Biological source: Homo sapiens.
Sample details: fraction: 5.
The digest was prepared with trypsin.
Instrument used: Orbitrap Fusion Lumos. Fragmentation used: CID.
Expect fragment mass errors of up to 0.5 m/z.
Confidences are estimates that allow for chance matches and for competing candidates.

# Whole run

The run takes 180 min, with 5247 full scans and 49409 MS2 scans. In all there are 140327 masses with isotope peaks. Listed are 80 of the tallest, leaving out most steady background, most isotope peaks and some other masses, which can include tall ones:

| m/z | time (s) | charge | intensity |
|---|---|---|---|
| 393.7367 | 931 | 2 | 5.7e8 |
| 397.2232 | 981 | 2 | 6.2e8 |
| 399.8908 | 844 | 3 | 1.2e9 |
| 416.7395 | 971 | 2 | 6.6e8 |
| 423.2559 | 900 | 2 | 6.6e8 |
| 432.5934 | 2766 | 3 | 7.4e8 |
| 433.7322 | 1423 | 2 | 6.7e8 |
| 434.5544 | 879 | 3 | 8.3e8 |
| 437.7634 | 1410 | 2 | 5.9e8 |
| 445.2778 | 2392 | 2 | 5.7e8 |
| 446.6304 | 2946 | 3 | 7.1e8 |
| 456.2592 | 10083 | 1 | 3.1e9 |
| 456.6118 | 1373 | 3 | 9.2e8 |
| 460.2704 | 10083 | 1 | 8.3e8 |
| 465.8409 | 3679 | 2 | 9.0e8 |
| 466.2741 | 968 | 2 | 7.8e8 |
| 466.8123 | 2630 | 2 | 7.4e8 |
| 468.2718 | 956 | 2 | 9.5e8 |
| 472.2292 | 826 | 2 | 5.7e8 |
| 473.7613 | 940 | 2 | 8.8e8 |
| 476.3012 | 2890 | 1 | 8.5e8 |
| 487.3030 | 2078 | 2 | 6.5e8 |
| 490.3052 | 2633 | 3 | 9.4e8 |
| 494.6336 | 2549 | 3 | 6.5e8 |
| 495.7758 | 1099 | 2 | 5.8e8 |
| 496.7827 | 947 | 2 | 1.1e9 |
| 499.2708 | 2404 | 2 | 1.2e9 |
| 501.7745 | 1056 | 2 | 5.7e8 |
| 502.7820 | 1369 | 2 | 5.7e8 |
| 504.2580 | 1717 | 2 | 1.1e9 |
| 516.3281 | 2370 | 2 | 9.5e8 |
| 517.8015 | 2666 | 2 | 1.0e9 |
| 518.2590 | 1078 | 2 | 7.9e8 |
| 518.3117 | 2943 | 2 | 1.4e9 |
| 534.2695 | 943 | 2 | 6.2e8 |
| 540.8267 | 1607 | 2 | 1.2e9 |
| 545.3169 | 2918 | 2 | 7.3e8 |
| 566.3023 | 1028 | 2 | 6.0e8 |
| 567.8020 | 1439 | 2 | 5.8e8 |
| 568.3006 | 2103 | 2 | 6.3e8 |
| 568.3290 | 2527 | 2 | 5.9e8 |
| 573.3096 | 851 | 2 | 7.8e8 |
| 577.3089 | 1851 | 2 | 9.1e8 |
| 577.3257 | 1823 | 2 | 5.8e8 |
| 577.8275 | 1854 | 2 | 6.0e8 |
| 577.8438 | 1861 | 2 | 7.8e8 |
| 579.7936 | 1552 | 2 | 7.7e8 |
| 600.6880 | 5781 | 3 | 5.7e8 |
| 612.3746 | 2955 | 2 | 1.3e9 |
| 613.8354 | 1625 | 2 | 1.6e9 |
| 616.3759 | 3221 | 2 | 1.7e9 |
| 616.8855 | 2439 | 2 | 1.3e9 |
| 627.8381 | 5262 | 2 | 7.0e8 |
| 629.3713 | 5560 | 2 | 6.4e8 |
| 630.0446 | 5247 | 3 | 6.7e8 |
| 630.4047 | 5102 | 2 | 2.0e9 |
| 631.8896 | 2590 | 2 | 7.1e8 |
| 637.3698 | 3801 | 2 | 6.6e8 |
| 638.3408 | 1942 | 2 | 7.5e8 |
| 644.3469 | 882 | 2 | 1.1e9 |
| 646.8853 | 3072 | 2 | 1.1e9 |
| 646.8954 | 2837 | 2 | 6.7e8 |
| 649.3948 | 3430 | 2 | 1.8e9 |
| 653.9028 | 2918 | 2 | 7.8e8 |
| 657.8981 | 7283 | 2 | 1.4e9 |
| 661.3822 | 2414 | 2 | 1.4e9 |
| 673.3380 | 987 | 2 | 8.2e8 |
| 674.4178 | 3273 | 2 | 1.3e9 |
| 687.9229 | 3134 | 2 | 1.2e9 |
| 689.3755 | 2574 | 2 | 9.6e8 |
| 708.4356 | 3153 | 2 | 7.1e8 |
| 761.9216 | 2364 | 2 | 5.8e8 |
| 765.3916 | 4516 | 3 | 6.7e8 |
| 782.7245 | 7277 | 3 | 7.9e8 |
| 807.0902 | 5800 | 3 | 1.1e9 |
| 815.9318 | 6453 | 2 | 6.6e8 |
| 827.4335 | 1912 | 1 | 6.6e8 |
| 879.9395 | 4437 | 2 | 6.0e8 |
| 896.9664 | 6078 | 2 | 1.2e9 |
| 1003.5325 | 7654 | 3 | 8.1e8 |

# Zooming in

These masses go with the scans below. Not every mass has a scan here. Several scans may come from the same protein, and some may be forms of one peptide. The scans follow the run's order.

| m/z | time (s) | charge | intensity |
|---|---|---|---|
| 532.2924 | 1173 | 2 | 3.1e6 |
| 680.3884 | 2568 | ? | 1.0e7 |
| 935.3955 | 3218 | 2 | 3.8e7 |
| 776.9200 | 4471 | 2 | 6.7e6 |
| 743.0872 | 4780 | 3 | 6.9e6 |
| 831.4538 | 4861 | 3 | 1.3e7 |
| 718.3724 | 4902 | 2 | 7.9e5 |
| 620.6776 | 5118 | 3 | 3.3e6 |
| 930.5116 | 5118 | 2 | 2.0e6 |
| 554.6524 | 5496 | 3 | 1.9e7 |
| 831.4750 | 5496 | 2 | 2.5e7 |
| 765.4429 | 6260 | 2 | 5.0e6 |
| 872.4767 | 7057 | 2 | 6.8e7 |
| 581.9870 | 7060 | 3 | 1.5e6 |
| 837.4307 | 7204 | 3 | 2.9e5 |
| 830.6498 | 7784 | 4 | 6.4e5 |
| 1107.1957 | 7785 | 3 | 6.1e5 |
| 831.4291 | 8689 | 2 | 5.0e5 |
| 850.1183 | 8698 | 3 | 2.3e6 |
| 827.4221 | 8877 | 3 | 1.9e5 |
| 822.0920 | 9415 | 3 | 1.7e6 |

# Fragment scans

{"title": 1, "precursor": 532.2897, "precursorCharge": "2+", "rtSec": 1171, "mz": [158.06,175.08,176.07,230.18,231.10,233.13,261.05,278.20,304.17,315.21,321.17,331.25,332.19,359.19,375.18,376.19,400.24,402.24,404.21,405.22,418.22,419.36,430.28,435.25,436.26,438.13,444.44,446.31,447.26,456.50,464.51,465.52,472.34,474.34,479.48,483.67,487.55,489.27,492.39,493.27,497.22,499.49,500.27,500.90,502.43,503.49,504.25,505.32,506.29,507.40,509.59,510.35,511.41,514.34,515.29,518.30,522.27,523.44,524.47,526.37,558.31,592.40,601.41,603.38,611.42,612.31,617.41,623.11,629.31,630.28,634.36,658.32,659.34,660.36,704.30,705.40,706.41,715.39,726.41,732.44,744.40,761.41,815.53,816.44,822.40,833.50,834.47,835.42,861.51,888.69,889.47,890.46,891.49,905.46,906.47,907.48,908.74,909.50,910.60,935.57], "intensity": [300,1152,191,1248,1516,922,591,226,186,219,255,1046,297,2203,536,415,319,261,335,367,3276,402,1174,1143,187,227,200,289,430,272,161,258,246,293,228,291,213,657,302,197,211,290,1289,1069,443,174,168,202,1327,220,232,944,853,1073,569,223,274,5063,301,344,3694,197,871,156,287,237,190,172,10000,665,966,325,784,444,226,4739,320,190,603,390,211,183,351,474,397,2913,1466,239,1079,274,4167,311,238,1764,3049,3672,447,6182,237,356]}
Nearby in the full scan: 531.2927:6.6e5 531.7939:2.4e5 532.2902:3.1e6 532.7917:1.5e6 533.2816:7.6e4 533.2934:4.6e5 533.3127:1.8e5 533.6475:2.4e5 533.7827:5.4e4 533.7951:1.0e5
Identified fragments:
175.08,y1 +R
435.25,y3 +PY
506.29,y4 +A
634.36,y5 +Q
705.40,y6 +A
359.19,b1 +[TMT6plex]-E
430.28,b2 +A
558.31,b3 +Q
629.31,b4 +A
726.41,b5 +P
889.47,b6 +Y
158.06,y1-NH3
321.17,y2-NH3
418.22,y3-NH3
489.27,y4-NH3
611.42,b4-H2O
331.25,a1
402.24,a2
601.41,a4
861.51,a6
523.44,precursor-H2O²⁺
419.36,y3-NH3 M+1
436.26,y3 M+1
507.40,y4 M+1
630.28,b4 M+1
706.41,y6 M+1
890.46,b6 M+1
Top candidate: [TMT6plex]-EAQAPYR (prob. 0.99)

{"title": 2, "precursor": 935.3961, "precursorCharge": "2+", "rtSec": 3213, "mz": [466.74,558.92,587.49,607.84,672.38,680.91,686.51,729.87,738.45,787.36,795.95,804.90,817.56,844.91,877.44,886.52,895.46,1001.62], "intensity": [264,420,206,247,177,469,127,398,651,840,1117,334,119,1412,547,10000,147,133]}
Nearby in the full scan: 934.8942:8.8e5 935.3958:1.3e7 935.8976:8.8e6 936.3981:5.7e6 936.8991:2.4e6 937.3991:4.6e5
Identified fragments:
587.49,b1 +[TMT6plex]-K[TMT6plex]
686.51,b2 +V
817.56,b3 +M
607.84,b6²⁺ +DS[Phospho]D
729.87,b8²⁺ +ED
787.36,b9²⁺ +D
844.91,b10²⁺ +D
1001.62,b5-H3PO4
558.92,b6-H3PO4²⁺
680.91,b8-H3PO4²⁺
738.45,b9-H3PO4²⁺
795.95,b10-H3PO4²⁺
886.52,precursor-H3PO4²⁺
Top candidate: [TMT6plex]-K[TMT6plex]VMDS[Phospho]DEDDDY (prob. 0.99)

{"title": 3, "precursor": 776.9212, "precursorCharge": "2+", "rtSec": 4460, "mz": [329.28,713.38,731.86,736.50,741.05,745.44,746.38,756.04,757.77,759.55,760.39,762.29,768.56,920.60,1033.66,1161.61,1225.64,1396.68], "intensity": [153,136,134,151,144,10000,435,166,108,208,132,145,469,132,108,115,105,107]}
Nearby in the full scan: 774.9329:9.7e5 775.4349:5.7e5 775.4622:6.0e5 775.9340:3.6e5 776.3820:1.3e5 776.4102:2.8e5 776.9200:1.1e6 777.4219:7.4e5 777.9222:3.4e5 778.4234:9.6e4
Identified fragments: none
Top candidate: [TMT6plex]-AVENYLIQM[Oxidation]AR (prob. 0.50); something else (prob. 0.50)

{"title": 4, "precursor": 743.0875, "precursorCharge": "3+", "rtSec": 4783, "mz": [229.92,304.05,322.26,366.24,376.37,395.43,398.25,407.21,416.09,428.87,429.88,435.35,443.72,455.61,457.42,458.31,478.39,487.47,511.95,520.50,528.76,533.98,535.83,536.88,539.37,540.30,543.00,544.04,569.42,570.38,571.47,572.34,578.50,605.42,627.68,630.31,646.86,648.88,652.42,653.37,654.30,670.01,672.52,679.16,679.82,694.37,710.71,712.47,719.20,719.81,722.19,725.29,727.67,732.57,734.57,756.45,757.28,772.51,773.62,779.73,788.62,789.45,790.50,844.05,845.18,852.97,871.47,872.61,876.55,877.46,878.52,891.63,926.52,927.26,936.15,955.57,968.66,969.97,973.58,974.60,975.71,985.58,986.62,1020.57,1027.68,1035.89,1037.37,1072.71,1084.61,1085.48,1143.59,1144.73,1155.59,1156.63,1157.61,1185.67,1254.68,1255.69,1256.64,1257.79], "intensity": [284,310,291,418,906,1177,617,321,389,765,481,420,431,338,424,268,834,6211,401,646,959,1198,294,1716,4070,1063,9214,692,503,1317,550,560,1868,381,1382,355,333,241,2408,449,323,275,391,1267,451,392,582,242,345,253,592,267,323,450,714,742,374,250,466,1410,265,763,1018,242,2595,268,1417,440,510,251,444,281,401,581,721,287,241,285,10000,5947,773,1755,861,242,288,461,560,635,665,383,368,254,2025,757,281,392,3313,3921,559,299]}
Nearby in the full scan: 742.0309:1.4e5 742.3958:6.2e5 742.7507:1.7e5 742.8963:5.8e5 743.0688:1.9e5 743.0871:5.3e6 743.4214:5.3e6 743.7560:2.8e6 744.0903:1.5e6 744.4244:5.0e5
Identified fragments:
376.37,y1 +K[TMT6plex]
539.37,y2 +Y
652.42,y3 +L
789.45,y4 +H
395.43,y4²⁺
876.55,y5 +S
973.58,y6 +P
487.47,y6²⁺
1072.71,y7 +V
536.88,y7²⁺
1143.59,y8 +A
572.34,y8²⁺
679.16,y10²⁺ +NV
457.42,b2 +[TMT6plex]-QV
570.38,b3 +I
756.45,b5 +GE
871.47,b6 +D
985.58,b7 +N
1084.61,b8 +V
543.00,b8²⁺
1155.59,b9 +A
578.50,b9²⁺
1254.68,b10 +V
627.68,b10²⁺
845.18,b14²⁺
955.57,y6-H2O
533.98,b8-H2O²⁺
779.73,b13-H2O²⁺ or b13-NH3²⁺
540.30,y2 M+1
571.47,b3 M+1
653.37,y3 M+1
757.28,b5 M+1
872.61,b6 M+1
877.46,y5 M+1
974.60,y6 M+1
986.62,b7 M+1
1085.48,b8 M+1
1144.73,y8 M+1
1156.63,b9 M+1
Top candidate: [TMT6plex]-QVIGEDNVAVPSHLYK[TMT6plex] (prob. 0.99)

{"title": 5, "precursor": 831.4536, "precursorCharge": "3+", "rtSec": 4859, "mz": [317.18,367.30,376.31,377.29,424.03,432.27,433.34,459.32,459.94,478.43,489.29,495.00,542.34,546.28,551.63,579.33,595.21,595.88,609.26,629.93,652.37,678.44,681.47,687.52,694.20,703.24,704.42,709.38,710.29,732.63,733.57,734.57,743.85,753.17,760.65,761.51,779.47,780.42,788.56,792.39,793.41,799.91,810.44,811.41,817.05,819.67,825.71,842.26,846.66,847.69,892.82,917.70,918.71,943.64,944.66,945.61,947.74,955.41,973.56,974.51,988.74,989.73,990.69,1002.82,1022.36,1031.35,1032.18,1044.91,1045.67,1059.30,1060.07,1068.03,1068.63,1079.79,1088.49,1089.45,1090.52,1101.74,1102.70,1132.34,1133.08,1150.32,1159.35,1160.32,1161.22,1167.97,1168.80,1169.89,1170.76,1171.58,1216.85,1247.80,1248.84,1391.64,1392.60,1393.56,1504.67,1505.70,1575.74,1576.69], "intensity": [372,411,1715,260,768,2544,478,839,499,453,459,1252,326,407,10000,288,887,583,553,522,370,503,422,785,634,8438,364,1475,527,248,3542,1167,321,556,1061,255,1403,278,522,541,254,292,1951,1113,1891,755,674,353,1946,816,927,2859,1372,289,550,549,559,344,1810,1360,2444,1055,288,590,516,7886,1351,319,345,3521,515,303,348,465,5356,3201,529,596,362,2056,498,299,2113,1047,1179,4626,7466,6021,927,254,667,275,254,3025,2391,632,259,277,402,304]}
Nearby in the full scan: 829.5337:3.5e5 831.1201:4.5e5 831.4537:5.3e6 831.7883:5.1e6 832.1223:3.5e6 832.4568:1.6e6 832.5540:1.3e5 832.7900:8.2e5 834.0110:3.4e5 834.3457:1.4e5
Identified fragments: none
Top candidate: none found

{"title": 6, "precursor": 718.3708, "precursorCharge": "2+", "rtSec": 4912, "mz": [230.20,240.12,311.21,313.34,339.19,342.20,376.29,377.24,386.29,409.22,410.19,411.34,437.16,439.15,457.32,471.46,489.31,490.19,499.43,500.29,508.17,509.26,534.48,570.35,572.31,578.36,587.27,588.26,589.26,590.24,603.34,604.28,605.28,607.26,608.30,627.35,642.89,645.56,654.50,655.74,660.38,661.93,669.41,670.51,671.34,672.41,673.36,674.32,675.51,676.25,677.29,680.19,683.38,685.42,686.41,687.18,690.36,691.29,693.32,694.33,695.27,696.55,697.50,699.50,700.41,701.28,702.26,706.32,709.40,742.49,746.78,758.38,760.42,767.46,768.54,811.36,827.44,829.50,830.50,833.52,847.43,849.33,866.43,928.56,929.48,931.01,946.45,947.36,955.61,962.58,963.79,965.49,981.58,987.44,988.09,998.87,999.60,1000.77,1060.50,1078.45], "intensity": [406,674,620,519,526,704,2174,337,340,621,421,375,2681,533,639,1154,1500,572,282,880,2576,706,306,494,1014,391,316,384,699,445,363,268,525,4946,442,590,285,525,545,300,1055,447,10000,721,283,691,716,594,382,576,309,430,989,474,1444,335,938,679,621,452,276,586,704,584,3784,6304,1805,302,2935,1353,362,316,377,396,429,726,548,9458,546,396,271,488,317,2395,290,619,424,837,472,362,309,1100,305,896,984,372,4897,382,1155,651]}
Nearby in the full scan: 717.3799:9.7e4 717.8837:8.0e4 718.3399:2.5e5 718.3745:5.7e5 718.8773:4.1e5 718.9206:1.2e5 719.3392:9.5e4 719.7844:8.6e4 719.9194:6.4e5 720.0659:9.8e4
Identified fragments: none
Top candidate: not identified

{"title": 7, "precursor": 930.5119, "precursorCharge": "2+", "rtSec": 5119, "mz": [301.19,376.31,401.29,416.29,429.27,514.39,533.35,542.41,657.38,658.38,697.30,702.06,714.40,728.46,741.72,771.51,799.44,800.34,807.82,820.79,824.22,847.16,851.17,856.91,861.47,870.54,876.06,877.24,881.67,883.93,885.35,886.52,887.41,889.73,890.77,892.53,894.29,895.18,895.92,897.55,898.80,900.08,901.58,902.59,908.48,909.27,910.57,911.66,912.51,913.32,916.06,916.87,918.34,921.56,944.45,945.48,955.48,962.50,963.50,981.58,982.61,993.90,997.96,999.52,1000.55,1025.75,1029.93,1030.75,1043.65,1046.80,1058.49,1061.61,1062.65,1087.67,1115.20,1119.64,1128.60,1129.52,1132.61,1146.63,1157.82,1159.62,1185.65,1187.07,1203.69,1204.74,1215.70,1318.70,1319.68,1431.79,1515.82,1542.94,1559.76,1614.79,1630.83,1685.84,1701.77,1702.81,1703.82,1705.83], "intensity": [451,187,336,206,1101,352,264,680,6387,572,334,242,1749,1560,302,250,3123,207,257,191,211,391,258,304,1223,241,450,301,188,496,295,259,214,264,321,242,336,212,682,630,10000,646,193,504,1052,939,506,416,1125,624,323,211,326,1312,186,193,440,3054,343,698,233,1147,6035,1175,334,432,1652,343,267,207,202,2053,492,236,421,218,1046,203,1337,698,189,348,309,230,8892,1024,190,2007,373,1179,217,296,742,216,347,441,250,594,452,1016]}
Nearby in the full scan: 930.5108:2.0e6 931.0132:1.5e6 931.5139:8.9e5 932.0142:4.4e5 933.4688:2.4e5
Identified fragments:
714.40,y7
861.47,y8 +F
962.50,y9 +T
1061.61,y10 +V
1132.61,y11 +A
1203.69,y12 +A
1318.70,y13 +D
1431.79,y14 +L
1559.76,y15 +Q
301.19,b1 +[TMT6plex]-A
429.27,b2 +Q
542.41,b3 +L
728.46,b5 +DA
799.44,b6 +A
999.52,b8 +VT
1146.63,b9 +F
1515.82,b13
1614.79,b14 +V
1685.84,b15 +A
697.30,y7-NH3
944.45,y9-H2O
945.48,y9-NH3
1043.65,y10-H2O
981.58,b8-H2O
1128.60,b9-H2O
401.29,a2
514.39,a3
771.51,a6
870.54,a7
657.38,y6 or b4
921.56,precursor-H2O²⁺
800.34,b6 M+1
963.50,y9 M+1
1000.55,b8 M+1
1062.65,y10 M+1
1129.52,b9-H2O M+1
1204.74,y12 M+1
1319.68,y13 M+1
Top candidate: [TMT6plex]-AQLDAAVTFGPSQVAR (prob. 0.99)

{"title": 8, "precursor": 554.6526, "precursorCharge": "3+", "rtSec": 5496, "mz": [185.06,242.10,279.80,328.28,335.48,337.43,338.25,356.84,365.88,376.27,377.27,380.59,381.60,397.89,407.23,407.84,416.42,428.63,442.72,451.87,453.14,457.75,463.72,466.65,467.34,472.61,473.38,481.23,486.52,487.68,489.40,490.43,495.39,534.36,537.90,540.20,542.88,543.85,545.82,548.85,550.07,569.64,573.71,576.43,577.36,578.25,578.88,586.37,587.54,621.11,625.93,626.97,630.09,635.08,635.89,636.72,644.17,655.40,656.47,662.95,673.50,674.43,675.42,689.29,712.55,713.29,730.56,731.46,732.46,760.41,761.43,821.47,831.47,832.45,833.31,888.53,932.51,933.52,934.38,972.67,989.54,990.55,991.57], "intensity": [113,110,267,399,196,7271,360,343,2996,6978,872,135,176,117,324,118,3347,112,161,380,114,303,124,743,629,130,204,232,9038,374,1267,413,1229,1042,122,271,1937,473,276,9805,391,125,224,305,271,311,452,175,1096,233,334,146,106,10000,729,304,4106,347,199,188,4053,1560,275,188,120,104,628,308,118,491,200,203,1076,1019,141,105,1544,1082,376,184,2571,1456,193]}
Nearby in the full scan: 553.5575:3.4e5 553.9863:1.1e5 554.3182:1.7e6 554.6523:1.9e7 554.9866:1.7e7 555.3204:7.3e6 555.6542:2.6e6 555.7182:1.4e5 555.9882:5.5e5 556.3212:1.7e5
Identified fragments:
376.27,y1 +K[TMT6plex]
489.40,y2 +I
576.43,y3 +S
673.50,y4 +P
337.43,y4²⁺
730.56,y5 +G
365.88,y5²⁺
451.87,y7²⁺ +AT
760.41,b4
932.51,b6 +AT
989.54,b7 +G
495.39,b7²⁺
587.54,b9²⁺ +PS
644.17,b10²⁺ +I
655.40,y4-H2O
457.75,b6-H2O²⁺
486.52,b7-H2O²⁺
635.08,b10-H2O²⁺
416.42,y6²⁺ or b5²⁺
831.47,b5 or y6
548.85,precursor-H2O³⁺
377.27,y1 M+1
490.43,y2 M+1
674.43,y4 M+1
731.46,y5 M+1
761.43,b4 M+1
933.52,b6 M+1
990.55,b7 M+1
Top candidate: [TMT6plex]-WLC[Carbamidomethyl]AATGPSIK[TMT6plex] (prob. 0.99)

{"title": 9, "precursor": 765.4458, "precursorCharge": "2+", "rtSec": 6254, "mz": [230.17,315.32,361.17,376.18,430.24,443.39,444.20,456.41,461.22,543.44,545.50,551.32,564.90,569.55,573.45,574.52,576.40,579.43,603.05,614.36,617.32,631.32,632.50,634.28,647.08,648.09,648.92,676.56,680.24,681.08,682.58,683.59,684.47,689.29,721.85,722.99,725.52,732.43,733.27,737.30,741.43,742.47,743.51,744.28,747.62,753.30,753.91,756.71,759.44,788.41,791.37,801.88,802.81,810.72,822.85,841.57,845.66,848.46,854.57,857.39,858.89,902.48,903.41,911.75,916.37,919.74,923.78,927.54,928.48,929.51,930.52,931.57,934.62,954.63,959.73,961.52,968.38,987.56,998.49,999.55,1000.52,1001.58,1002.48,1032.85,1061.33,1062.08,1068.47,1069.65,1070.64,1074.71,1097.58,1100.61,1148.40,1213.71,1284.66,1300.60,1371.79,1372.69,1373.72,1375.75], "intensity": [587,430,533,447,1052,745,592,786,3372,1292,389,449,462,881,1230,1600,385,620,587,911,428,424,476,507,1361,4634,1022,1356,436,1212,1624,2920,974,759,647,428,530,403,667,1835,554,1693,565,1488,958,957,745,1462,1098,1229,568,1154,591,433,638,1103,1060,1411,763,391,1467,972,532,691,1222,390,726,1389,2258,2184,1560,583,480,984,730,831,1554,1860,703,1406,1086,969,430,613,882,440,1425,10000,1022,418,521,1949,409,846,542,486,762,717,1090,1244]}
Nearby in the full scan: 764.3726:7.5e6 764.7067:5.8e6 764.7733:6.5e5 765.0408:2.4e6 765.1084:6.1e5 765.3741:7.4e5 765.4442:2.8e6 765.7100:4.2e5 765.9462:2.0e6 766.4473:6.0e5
Identified fragments:
461.22,y4
576.40,y5 +D
689.29,y6 +L
788.41,y7 +V
916.37,y8 +Q
987.56,y9 +A
1100.61,y10 +L
1213.71,y11 +I
430.24,b2 +[TMT6plex]-SI
543.44,b3 +L
614.36,b4 +A
742.47,b5 +Q
841.57,b6 +V
954.63,b7 +L
1069.65,b8 +D
1284.66,b10 +QS
725.52,b5-NH3
756.71,precursor-H2O²⁺
743.51,b5 M+1
1070.64,b8 M+1
Top candidate: [TMT6plex]-SILAQVLDQSAR (prob. 0.99)

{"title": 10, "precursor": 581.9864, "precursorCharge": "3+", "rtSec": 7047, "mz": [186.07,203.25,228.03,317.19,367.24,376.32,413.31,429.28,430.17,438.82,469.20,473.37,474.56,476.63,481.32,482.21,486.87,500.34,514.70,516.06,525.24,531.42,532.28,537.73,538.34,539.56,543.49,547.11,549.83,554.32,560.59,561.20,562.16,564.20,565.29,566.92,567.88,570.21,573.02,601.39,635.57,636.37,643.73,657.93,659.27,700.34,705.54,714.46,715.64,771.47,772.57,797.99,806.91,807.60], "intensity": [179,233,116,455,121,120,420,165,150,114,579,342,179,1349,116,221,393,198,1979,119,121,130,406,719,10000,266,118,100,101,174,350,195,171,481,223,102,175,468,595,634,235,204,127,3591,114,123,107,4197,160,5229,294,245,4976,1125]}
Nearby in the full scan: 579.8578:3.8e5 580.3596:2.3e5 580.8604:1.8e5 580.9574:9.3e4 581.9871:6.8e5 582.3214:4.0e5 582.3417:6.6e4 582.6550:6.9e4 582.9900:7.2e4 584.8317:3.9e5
Identified fragments:
203.25,y2 +AL
317.19,y3 +N
486.87,b6²⁺
601.39,b9²⁺ +GGD
657.93,b10²⁺ +I
714.46,b11²⁺ +I
771.47,b12²⁺ +N
806.91,b13²⁺ +A
413.31,y4-NH3
797.99,b13-H2O²⁺
Top candidate: [TMT6plex]-HLYTLDGGDIINAL (prob. 0.99)

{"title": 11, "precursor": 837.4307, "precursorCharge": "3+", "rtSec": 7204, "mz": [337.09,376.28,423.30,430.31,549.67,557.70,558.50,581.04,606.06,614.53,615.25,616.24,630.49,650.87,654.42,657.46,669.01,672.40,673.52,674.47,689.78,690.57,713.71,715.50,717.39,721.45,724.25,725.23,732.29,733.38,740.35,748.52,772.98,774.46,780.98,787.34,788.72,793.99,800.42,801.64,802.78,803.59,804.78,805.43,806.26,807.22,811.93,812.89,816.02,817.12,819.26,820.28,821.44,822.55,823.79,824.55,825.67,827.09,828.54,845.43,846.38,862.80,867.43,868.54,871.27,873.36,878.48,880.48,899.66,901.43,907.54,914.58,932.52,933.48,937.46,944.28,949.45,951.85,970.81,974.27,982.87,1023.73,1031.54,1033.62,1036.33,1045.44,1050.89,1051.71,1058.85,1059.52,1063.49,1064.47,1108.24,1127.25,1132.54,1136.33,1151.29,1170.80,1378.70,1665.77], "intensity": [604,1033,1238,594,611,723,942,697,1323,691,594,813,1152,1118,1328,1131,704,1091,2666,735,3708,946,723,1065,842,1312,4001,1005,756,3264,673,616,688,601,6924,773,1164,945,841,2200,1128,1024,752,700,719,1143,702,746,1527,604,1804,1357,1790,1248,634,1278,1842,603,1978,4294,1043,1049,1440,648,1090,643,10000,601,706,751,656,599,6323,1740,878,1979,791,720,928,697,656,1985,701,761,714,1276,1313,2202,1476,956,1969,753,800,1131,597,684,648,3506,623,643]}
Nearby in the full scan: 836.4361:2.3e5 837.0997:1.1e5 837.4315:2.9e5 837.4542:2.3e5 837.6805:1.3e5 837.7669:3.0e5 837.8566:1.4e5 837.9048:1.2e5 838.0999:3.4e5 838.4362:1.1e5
Identified fragments:
376.28,y1 +K[TMT6plex]
748.52,y4 +DEQ
845.43,y5 +P
423.30,y5²⁺
932.52,y6 +S
1132.54,y8 +SL
949.45,b7
1063.49,b8 +N
654.42,b10²⁺ +PF
1378.70,b11 +A
689.78,b11²⁺
1665.77,b14 +SLS
615.25,y3-H2O
616.24,y3-NH3
880.48,y14-H2O²⁺
780.98,b13-H2O²⁺
824.55,b14-H2O²⁺
715.50,y11-H2O²⁺ or b5-H2O
724.25,y11²⁺ or b12-H2O²⁺
733.38,b5 or b12²⁺
1045.44,y7 or b8-H2O
846.38,y5 M+1
933.48,y6 M+1
1064.47,b8 M+1
Top candidate: [TMT6plex]-EGFGLSENPFASLSPDEQK[TMT6plex] (prob. 0.99)

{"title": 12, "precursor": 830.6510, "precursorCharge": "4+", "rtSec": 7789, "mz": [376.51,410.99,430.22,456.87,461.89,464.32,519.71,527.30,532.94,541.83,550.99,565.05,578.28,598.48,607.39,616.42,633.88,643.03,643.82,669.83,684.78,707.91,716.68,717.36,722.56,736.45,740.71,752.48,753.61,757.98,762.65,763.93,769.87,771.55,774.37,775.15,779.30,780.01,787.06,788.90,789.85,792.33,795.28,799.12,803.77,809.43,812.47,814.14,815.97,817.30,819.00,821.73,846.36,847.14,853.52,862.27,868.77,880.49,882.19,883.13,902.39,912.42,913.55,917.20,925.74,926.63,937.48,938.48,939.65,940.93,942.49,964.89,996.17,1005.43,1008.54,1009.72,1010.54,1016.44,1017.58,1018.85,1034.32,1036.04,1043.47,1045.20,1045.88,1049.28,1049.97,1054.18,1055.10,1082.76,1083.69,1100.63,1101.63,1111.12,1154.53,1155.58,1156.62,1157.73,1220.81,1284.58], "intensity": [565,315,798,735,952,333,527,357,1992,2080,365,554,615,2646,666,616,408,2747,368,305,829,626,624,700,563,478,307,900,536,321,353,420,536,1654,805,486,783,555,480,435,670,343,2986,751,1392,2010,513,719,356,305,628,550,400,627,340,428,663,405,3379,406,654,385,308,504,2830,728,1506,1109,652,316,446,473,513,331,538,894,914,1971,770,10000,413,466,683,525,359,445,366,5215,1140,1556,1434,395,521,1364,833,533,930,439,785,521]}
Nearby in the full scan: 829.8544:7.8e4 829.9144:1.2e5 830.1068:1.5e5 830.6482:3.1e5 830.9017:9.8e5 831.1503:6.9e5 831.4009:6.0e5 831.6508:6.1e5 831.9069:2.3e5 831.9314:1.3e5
Identified fragments:
616.42,y5
717.36,y6 +T
880.49,y7 +Y
937.48,y8 +G
1008.54,y9 +A
882.19,y16²⁺
925.74,y17²⁺ +S
1018.85,y18²⁺ +W
1054.18,y19²⁺ +A
1154.53,y21²⁺ +SL
430.22,b2 +[TMT6plex]-AE
527.30,b3 +P
752.48,b5 +PQ
912.42,b6 +C[Carbamidomethyl]
1100.63,b8 +TS
643.03,b10²⁺ +LA
1156.62,b19²⁺
1009.72,y18-H2O²⁺
598.48,y5-H2O or b9-H2O²⁺
753.61,b5 M+1
938.48,y8 M+1
Top candidate: [TMT6plex]-AEPPQC[Carbamidomethyl]TSLAWSADGQTLFAGYTDNLVR plus a sodium ion in place of a proton (+21.982 Da), site not determined (prob. 0.90)

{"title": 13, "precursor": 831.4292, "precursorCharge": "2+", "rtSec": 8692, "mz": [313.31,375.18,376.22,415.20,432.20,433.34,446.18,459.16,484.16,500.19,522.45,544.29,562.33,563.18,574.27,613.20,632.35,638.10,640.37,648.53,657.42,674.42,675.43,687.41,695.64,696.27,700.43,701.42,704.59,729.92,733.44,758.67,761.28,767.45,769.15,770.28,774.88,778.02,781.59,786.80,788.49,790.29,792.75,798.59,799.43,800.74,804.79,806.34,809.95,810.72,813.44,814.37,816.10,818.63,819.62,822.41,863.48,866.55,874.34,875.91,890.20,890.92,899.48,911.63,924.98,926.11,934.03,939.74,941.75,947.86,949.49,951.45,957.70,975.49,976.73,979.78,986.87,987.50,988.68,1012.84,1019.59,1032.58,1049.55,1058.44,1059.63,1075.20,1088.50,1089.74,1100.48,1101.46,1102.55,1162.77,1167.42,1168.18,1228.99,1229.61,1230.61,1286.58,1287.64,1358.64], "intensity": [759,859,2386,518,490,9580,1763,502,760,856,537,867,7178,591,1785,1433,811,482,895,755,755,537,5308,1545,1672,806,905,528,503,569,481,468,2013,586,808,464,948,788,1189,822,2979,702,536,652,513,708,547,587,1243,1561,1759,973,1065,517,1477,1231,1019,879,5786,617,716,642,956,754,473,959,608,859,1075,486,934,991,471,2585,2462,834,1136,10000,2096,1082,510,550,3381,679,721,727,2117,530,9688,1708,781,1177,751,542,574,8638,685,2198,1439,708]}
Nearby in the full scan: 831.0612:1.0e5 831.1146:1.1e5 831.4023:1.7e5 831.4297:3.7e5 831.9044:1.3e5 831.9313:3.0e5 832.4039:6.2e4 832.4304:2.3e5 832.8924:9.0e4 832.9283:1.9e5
Identified fragments:
376.22,y1 +K[TMT6plex]
433.34,y2 +G
562.33,y3 +E
675.43,y4 +L
788.49,y5 +L
432.20,b3 +[Acetyl]-MEE
632.35,b5 +AE
761.28,b6 +E
874.34,b7 +L
987.50,b8 +L
1100.48,b9 +L
1229.61,b10 +E
1286.58,b11 +G
544.29,y3-H2O
657.42,y4-H2O
822.41,precursor-H2O²⁺
563.18,y3 M+1
988.68,b8 M+1
1101.46,b9 M+1
1230.61,b10 M+1
1287.64,b11 M+1
Top candidate: [Acetyl]-MEEAEELLLEGK[TMT6plex] (prob. 0.99)

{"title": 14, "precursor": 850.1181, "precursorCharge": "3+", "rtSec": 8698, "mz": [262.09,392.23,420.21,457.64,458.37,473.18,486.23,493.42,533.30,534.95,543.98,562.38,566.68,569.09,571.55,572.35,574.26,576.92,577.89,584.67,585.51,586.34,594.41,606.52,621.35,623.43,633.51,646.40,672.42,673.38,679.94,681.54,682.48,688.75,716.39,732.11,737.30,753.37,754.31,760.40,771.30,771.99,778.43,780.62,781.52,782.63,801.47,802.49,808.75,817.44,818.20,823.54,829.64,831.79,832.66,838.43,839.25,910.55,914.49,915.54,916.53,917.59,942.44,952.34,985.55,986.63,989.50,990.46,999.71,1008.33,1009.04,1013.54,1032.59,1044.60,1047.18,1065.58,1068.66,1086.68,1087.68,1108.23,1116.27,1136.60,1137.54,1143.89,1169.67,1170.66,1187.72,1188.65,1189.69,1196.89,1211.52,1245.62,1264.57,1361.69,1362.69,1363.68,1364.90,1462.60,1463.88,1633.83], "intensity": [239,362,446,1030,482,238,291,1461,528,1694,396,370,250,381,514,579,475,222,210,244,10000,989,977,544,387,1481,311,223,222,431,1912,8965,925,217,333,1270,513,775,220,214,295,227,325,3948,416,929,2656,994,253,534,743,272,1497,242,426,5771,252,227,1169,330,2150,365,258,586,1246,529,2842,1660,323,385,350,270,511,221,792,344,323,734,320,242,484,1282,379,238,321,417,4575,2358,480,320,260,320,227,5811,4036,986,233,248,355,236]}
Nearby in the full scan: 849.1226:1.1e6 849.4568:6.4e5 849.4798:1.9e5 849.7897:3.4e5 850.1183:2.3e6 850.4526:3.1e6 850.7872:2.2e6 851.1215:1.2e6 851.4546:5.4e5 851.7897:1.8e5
Identified fragments:
262.09,y2 +SR
420.21,y4 +SA
533.30,y5 +L
646.40,y6 +I
989.50,y9 +PDM
1136.60,y10 +F
1264.57,y11 +Q
1361.69,y12 +P
681.54,y12²⁺
732.11,y13²⁺ +T
782.63,y14²⁺ +T
473.18,b2 +[TMT6plex]-GW
572.35,b3 +V
673.38,b4 +T
801.47,b5 +Q
914.49,b6 +I
985.55,b7 +A
493.42,b7²⁺
1086.68,b8 +T
594.41,b9²⁺ +T
780.62,b12²⁺ +PQF
760.40,y7-NH3
1068.66,b8-H2O
1169.67,b9-H2O
1170.66,b9-NH3
1187.72,b20²⁺ or b9
802.49,b5 M+1
915.54,b6 M+1
986.63,b7 M+1
990.46,y9 M+1
1087.68,b8 M+1
1137.54,y10 M+1
1362.69,y12 M+1
Top candidate: [TMT6plex]-GWVTQIATTPQFPDMILSASR (prob. 0.99)

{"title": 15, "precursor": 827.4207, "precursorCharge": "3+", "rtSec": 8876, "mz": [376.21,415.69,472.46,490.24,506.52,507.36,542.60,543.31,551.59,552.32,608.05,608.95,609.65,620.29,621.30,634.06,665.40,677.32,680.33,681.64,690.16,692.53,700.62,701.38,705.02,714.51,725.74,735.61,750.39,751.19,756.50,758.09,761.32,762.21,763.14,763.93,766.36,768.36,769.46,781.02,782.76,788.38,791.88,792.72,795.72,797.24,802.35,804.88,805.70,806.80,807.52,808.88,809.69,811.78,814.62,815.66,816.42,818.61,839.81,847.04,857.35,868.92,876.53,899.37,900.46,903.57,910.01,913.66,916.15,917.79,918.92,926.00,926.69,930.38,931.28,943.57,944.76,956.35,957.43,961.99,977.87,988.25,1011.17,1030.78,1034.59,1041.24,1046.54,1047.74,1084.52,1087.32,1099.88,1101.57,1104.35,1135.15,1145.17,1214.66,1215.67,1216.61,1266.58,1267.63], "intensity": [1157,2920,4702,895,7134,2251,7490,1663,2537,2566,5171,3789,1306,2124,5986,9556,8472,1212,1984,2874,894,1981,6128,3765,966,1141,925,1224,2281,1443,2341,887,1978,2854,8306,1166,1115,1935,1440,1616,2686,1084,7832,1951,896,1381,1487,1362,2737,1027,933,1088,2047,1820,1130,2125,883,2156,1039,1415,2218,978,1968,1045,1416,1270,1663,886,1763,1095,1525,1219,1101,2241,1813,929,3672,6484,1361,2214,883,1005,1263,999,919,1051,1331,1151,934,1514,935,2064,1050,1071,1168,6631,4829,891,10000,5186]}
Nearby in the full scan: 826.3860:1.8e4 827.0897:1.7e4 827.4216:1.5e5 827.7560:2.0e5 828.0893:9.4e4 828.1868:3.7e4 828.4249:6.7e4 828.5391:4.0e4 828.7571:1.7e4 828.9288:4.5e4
Identified fragments:
621.30,y5
768.36,y6 +F
899.37,y7 +M
956.35,y8 +G
1266.58,y11 +PNV
634.06,y11²⁺
620.29,b3 +[TMT6plex]-DM[Oxidation]Q
943.57,b6 +PLL
1101.57,b8 +SA
1214.66,b9 +L
763.14,b12²⁺ +PNV
791.88,b13²⁺ +G
988.25,b16²⁺ +MFD
750.39,y6-H2O
1084.52,b8-NH3
751.19,y6-H2O M+1
957.43,y8 M+1
1215.67,b9 M+1
1267.63,y11 M+1
Top candidate: [TMT6plex]-DM[Oxidation]QPLLSALPNVGMFDPSFR (prob. 0.99)

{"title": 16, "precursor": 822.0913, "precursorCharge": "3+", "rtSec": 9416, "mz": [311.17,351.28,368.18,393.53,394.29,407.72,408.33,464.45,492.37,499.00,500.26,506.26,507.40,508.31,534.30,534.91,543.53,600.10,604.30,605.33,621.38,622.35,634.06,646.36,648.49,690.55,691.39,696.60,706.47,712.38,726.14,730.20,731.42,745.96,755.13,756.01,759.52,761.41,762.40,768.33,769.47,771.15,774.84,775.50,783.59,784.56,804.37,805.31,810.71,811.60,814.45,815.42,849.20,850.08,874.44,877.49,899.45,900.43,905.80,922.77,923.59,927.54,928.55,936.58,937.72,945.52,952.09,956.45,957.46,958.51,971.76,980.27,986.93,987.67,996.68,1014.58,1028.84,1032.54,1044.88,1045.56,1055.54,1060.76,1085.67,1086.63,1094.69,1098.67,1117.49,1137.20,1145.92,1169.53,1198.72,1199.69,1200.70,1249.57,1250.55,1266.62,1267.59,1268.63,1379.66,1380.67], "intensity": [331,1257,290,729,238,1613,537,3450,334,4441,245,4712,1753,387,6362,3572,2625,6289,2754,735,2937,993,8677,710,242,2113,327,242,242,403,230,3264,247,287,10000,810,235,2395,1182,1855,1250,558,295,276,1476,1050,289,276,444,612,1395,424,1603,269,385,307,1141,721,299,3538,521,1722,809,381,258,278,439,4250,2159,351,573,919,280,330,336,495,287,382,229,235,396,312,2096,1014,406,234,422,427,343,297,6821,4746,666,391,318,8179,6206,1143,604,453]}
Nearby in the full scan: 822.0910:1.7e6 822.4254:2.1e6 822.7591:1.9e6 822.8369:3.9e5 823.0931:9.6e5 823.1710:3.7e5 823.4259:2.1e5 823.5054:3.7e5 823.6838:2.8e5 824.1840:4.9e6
Relative to scan 15, the neutral mass is about 15.99 Da lighter. Recurring here: scan 15's y5, y6, y7, y8, y11 and y11²⁺. Shifted by that mass, divided by the ion's charge: that scan's b3 to 604.30, b6 to 927.54, b8 to 1085.67, b9 to 1198.72, b12²⁺ to 755.13.
Identified fragments:
506.26,y4
621.38,y5 +D
768.33,y6 +F
899.45,y7 +M
956.45,y8 +G
1055.54,y9 +V
1169.53,y10 +N
1266.62,y11 +P
634.06,y11²⁺
1379.66,y12 +L
690.55,y12²⁺
604.30,b3 +[TMT6plex]-DMQ
351.28,b4²⁺ +P
814.45,b5 +L
407.72,b5²⁺
927.54,b6 +L
464.45,b6²⁺
1014.58,b7 +S
1085.67,b8 +A
543.53,b8²⁺
1198.72,b9 +L
600.10,b9²⁺
648.49,b10²⁺ +P
755.13,b12²⁺ +NV
783.59,b13²⁺ +G
849.20,b14²⁺ +M
922.77,b15²⁺ +F
980.27,b16²⁺ +D
507.40,y4 M+1
605.33,b3 M+1
622.35,y5 M+1
815.42,b5 M+1
900.43,y7 M+1
928.55,b6 M+1
957.46,y8 M+1
1086.63,b8 M+1
1199.69,b9 M+1
1267.59,y11 M+1
1380.67,y12 M+1
Top candidate: [TMT6plex]-DMQPLLSALPNVGMFDPSFR (prob. 0.99)

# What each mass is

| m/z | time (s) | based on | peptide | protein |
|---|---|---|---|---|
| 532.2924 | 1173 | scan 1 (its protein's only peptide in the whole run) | [TMT6plex]-EAQAPYR | LARGE2 (rests on one peptide) |
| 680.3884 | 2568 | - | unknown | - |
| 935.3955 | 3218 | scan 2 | [TMT6plex]-K[TMT6plex]VMDS[Phospho]DEDDDY | PDCD5 |
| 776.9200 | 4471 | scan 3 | [TMT6plex]-AVENYLIQM[Oxidation]AR (uncertain) | PDCD5, if the peptide is right |
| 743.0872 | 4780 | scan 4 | [TMT6plex]-QVIGEDNVAVPSHLYK[TMT6plex] | EXOG |
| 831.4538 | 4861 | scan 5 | unknown | - |
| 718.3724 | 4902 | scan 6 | unknown | - |
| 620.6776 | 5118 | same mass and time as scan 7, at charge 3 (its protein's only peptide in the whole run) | [TMT6plex]-AQLDAAVTFGPSQVAR | ARSA (rests on one peptide) |
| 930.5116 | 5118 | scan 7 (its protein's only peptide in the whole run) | [TMT6plex]-AQLDAAVTFGPSQVAR | ARSA (rests on one peptide) |
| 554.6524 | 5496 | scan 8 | [TMT6plex]-WLC[Carbamidomethyl]AATGPSIK[TMT6plex] | RACK1 |
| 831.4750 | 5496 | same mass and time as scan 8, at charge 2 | [TMT6plex]-WLC[Carbamidomethyl]AATGPSIK[TMT6plex] | RACK1 |
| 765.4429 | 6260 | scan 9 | [TMT6plex]-SILAQVLDQSAR | PDCD5 |
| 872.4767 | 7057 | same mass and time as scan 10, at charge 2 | [TMT6plex]-HLYTLDGGDIINAL | RACK1 |
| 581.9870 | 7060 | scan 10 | [TMT6plex]-HLYTLDGGDIINAL | RACK1 |
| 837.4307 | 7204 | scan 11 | [TMT6plex]-EGFGLSENPFASLSPDEQK[TMT6plex] | NUP42 |
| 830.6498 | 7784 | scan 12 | [TMT6plex]-AEPPQC[Carbamidomethyl]TSLAWSADGQTLFAGYTDNLVR, carrying a sodium ion in place of a proton (+21.982 Da) at an undetermined site | RACK1 |
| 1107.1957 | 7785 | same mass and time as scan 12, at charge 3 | [TMT6plex]-AEPPQC[Carbamidomethyl]TSLAWSADGQTLFAGYTDNLVR and a sodium ion in place of a proton (+21.982 Da), position not fixed by the fragments | RACK1 |
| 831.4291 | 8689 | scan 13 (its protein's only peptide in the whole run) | [Acetyl]-MEEAEELLLEGK[TMT6plex] | ZNF408 (rests on one peptide) |
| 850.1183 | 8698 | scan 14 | [TMT6plex]-GWVTQIATTPQFPDMILSASR | RACK1 |
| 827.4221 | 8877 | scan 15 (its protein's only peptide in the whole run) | [TMT6plex]-DM[Oxidation]QPLLSALPNVGMFDPSFR | N4BP1 (rests on one peptide) |
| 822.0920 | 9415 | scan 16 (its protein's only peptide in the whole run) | [TMT6plex]-DMQPLLSALPNVGMFDPSFR | N4BP1 (rests on one peptide) |

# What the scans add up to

- Scans 2 and 9: 2 peptides of Programmed cell death protein 5 (PDCD5, O14737). These scans cover residues 42-53 and 115-125 of its 125 residues. Scan 3 may belong here too.
- Scans 8, 10, 12 and 14: 4 peptides of Small ribosomal subunit protein RACK1 (RACK1, P63244). These scans cover residues 16-36, 226-239, 247-257 and 281-308 of its 317 residues.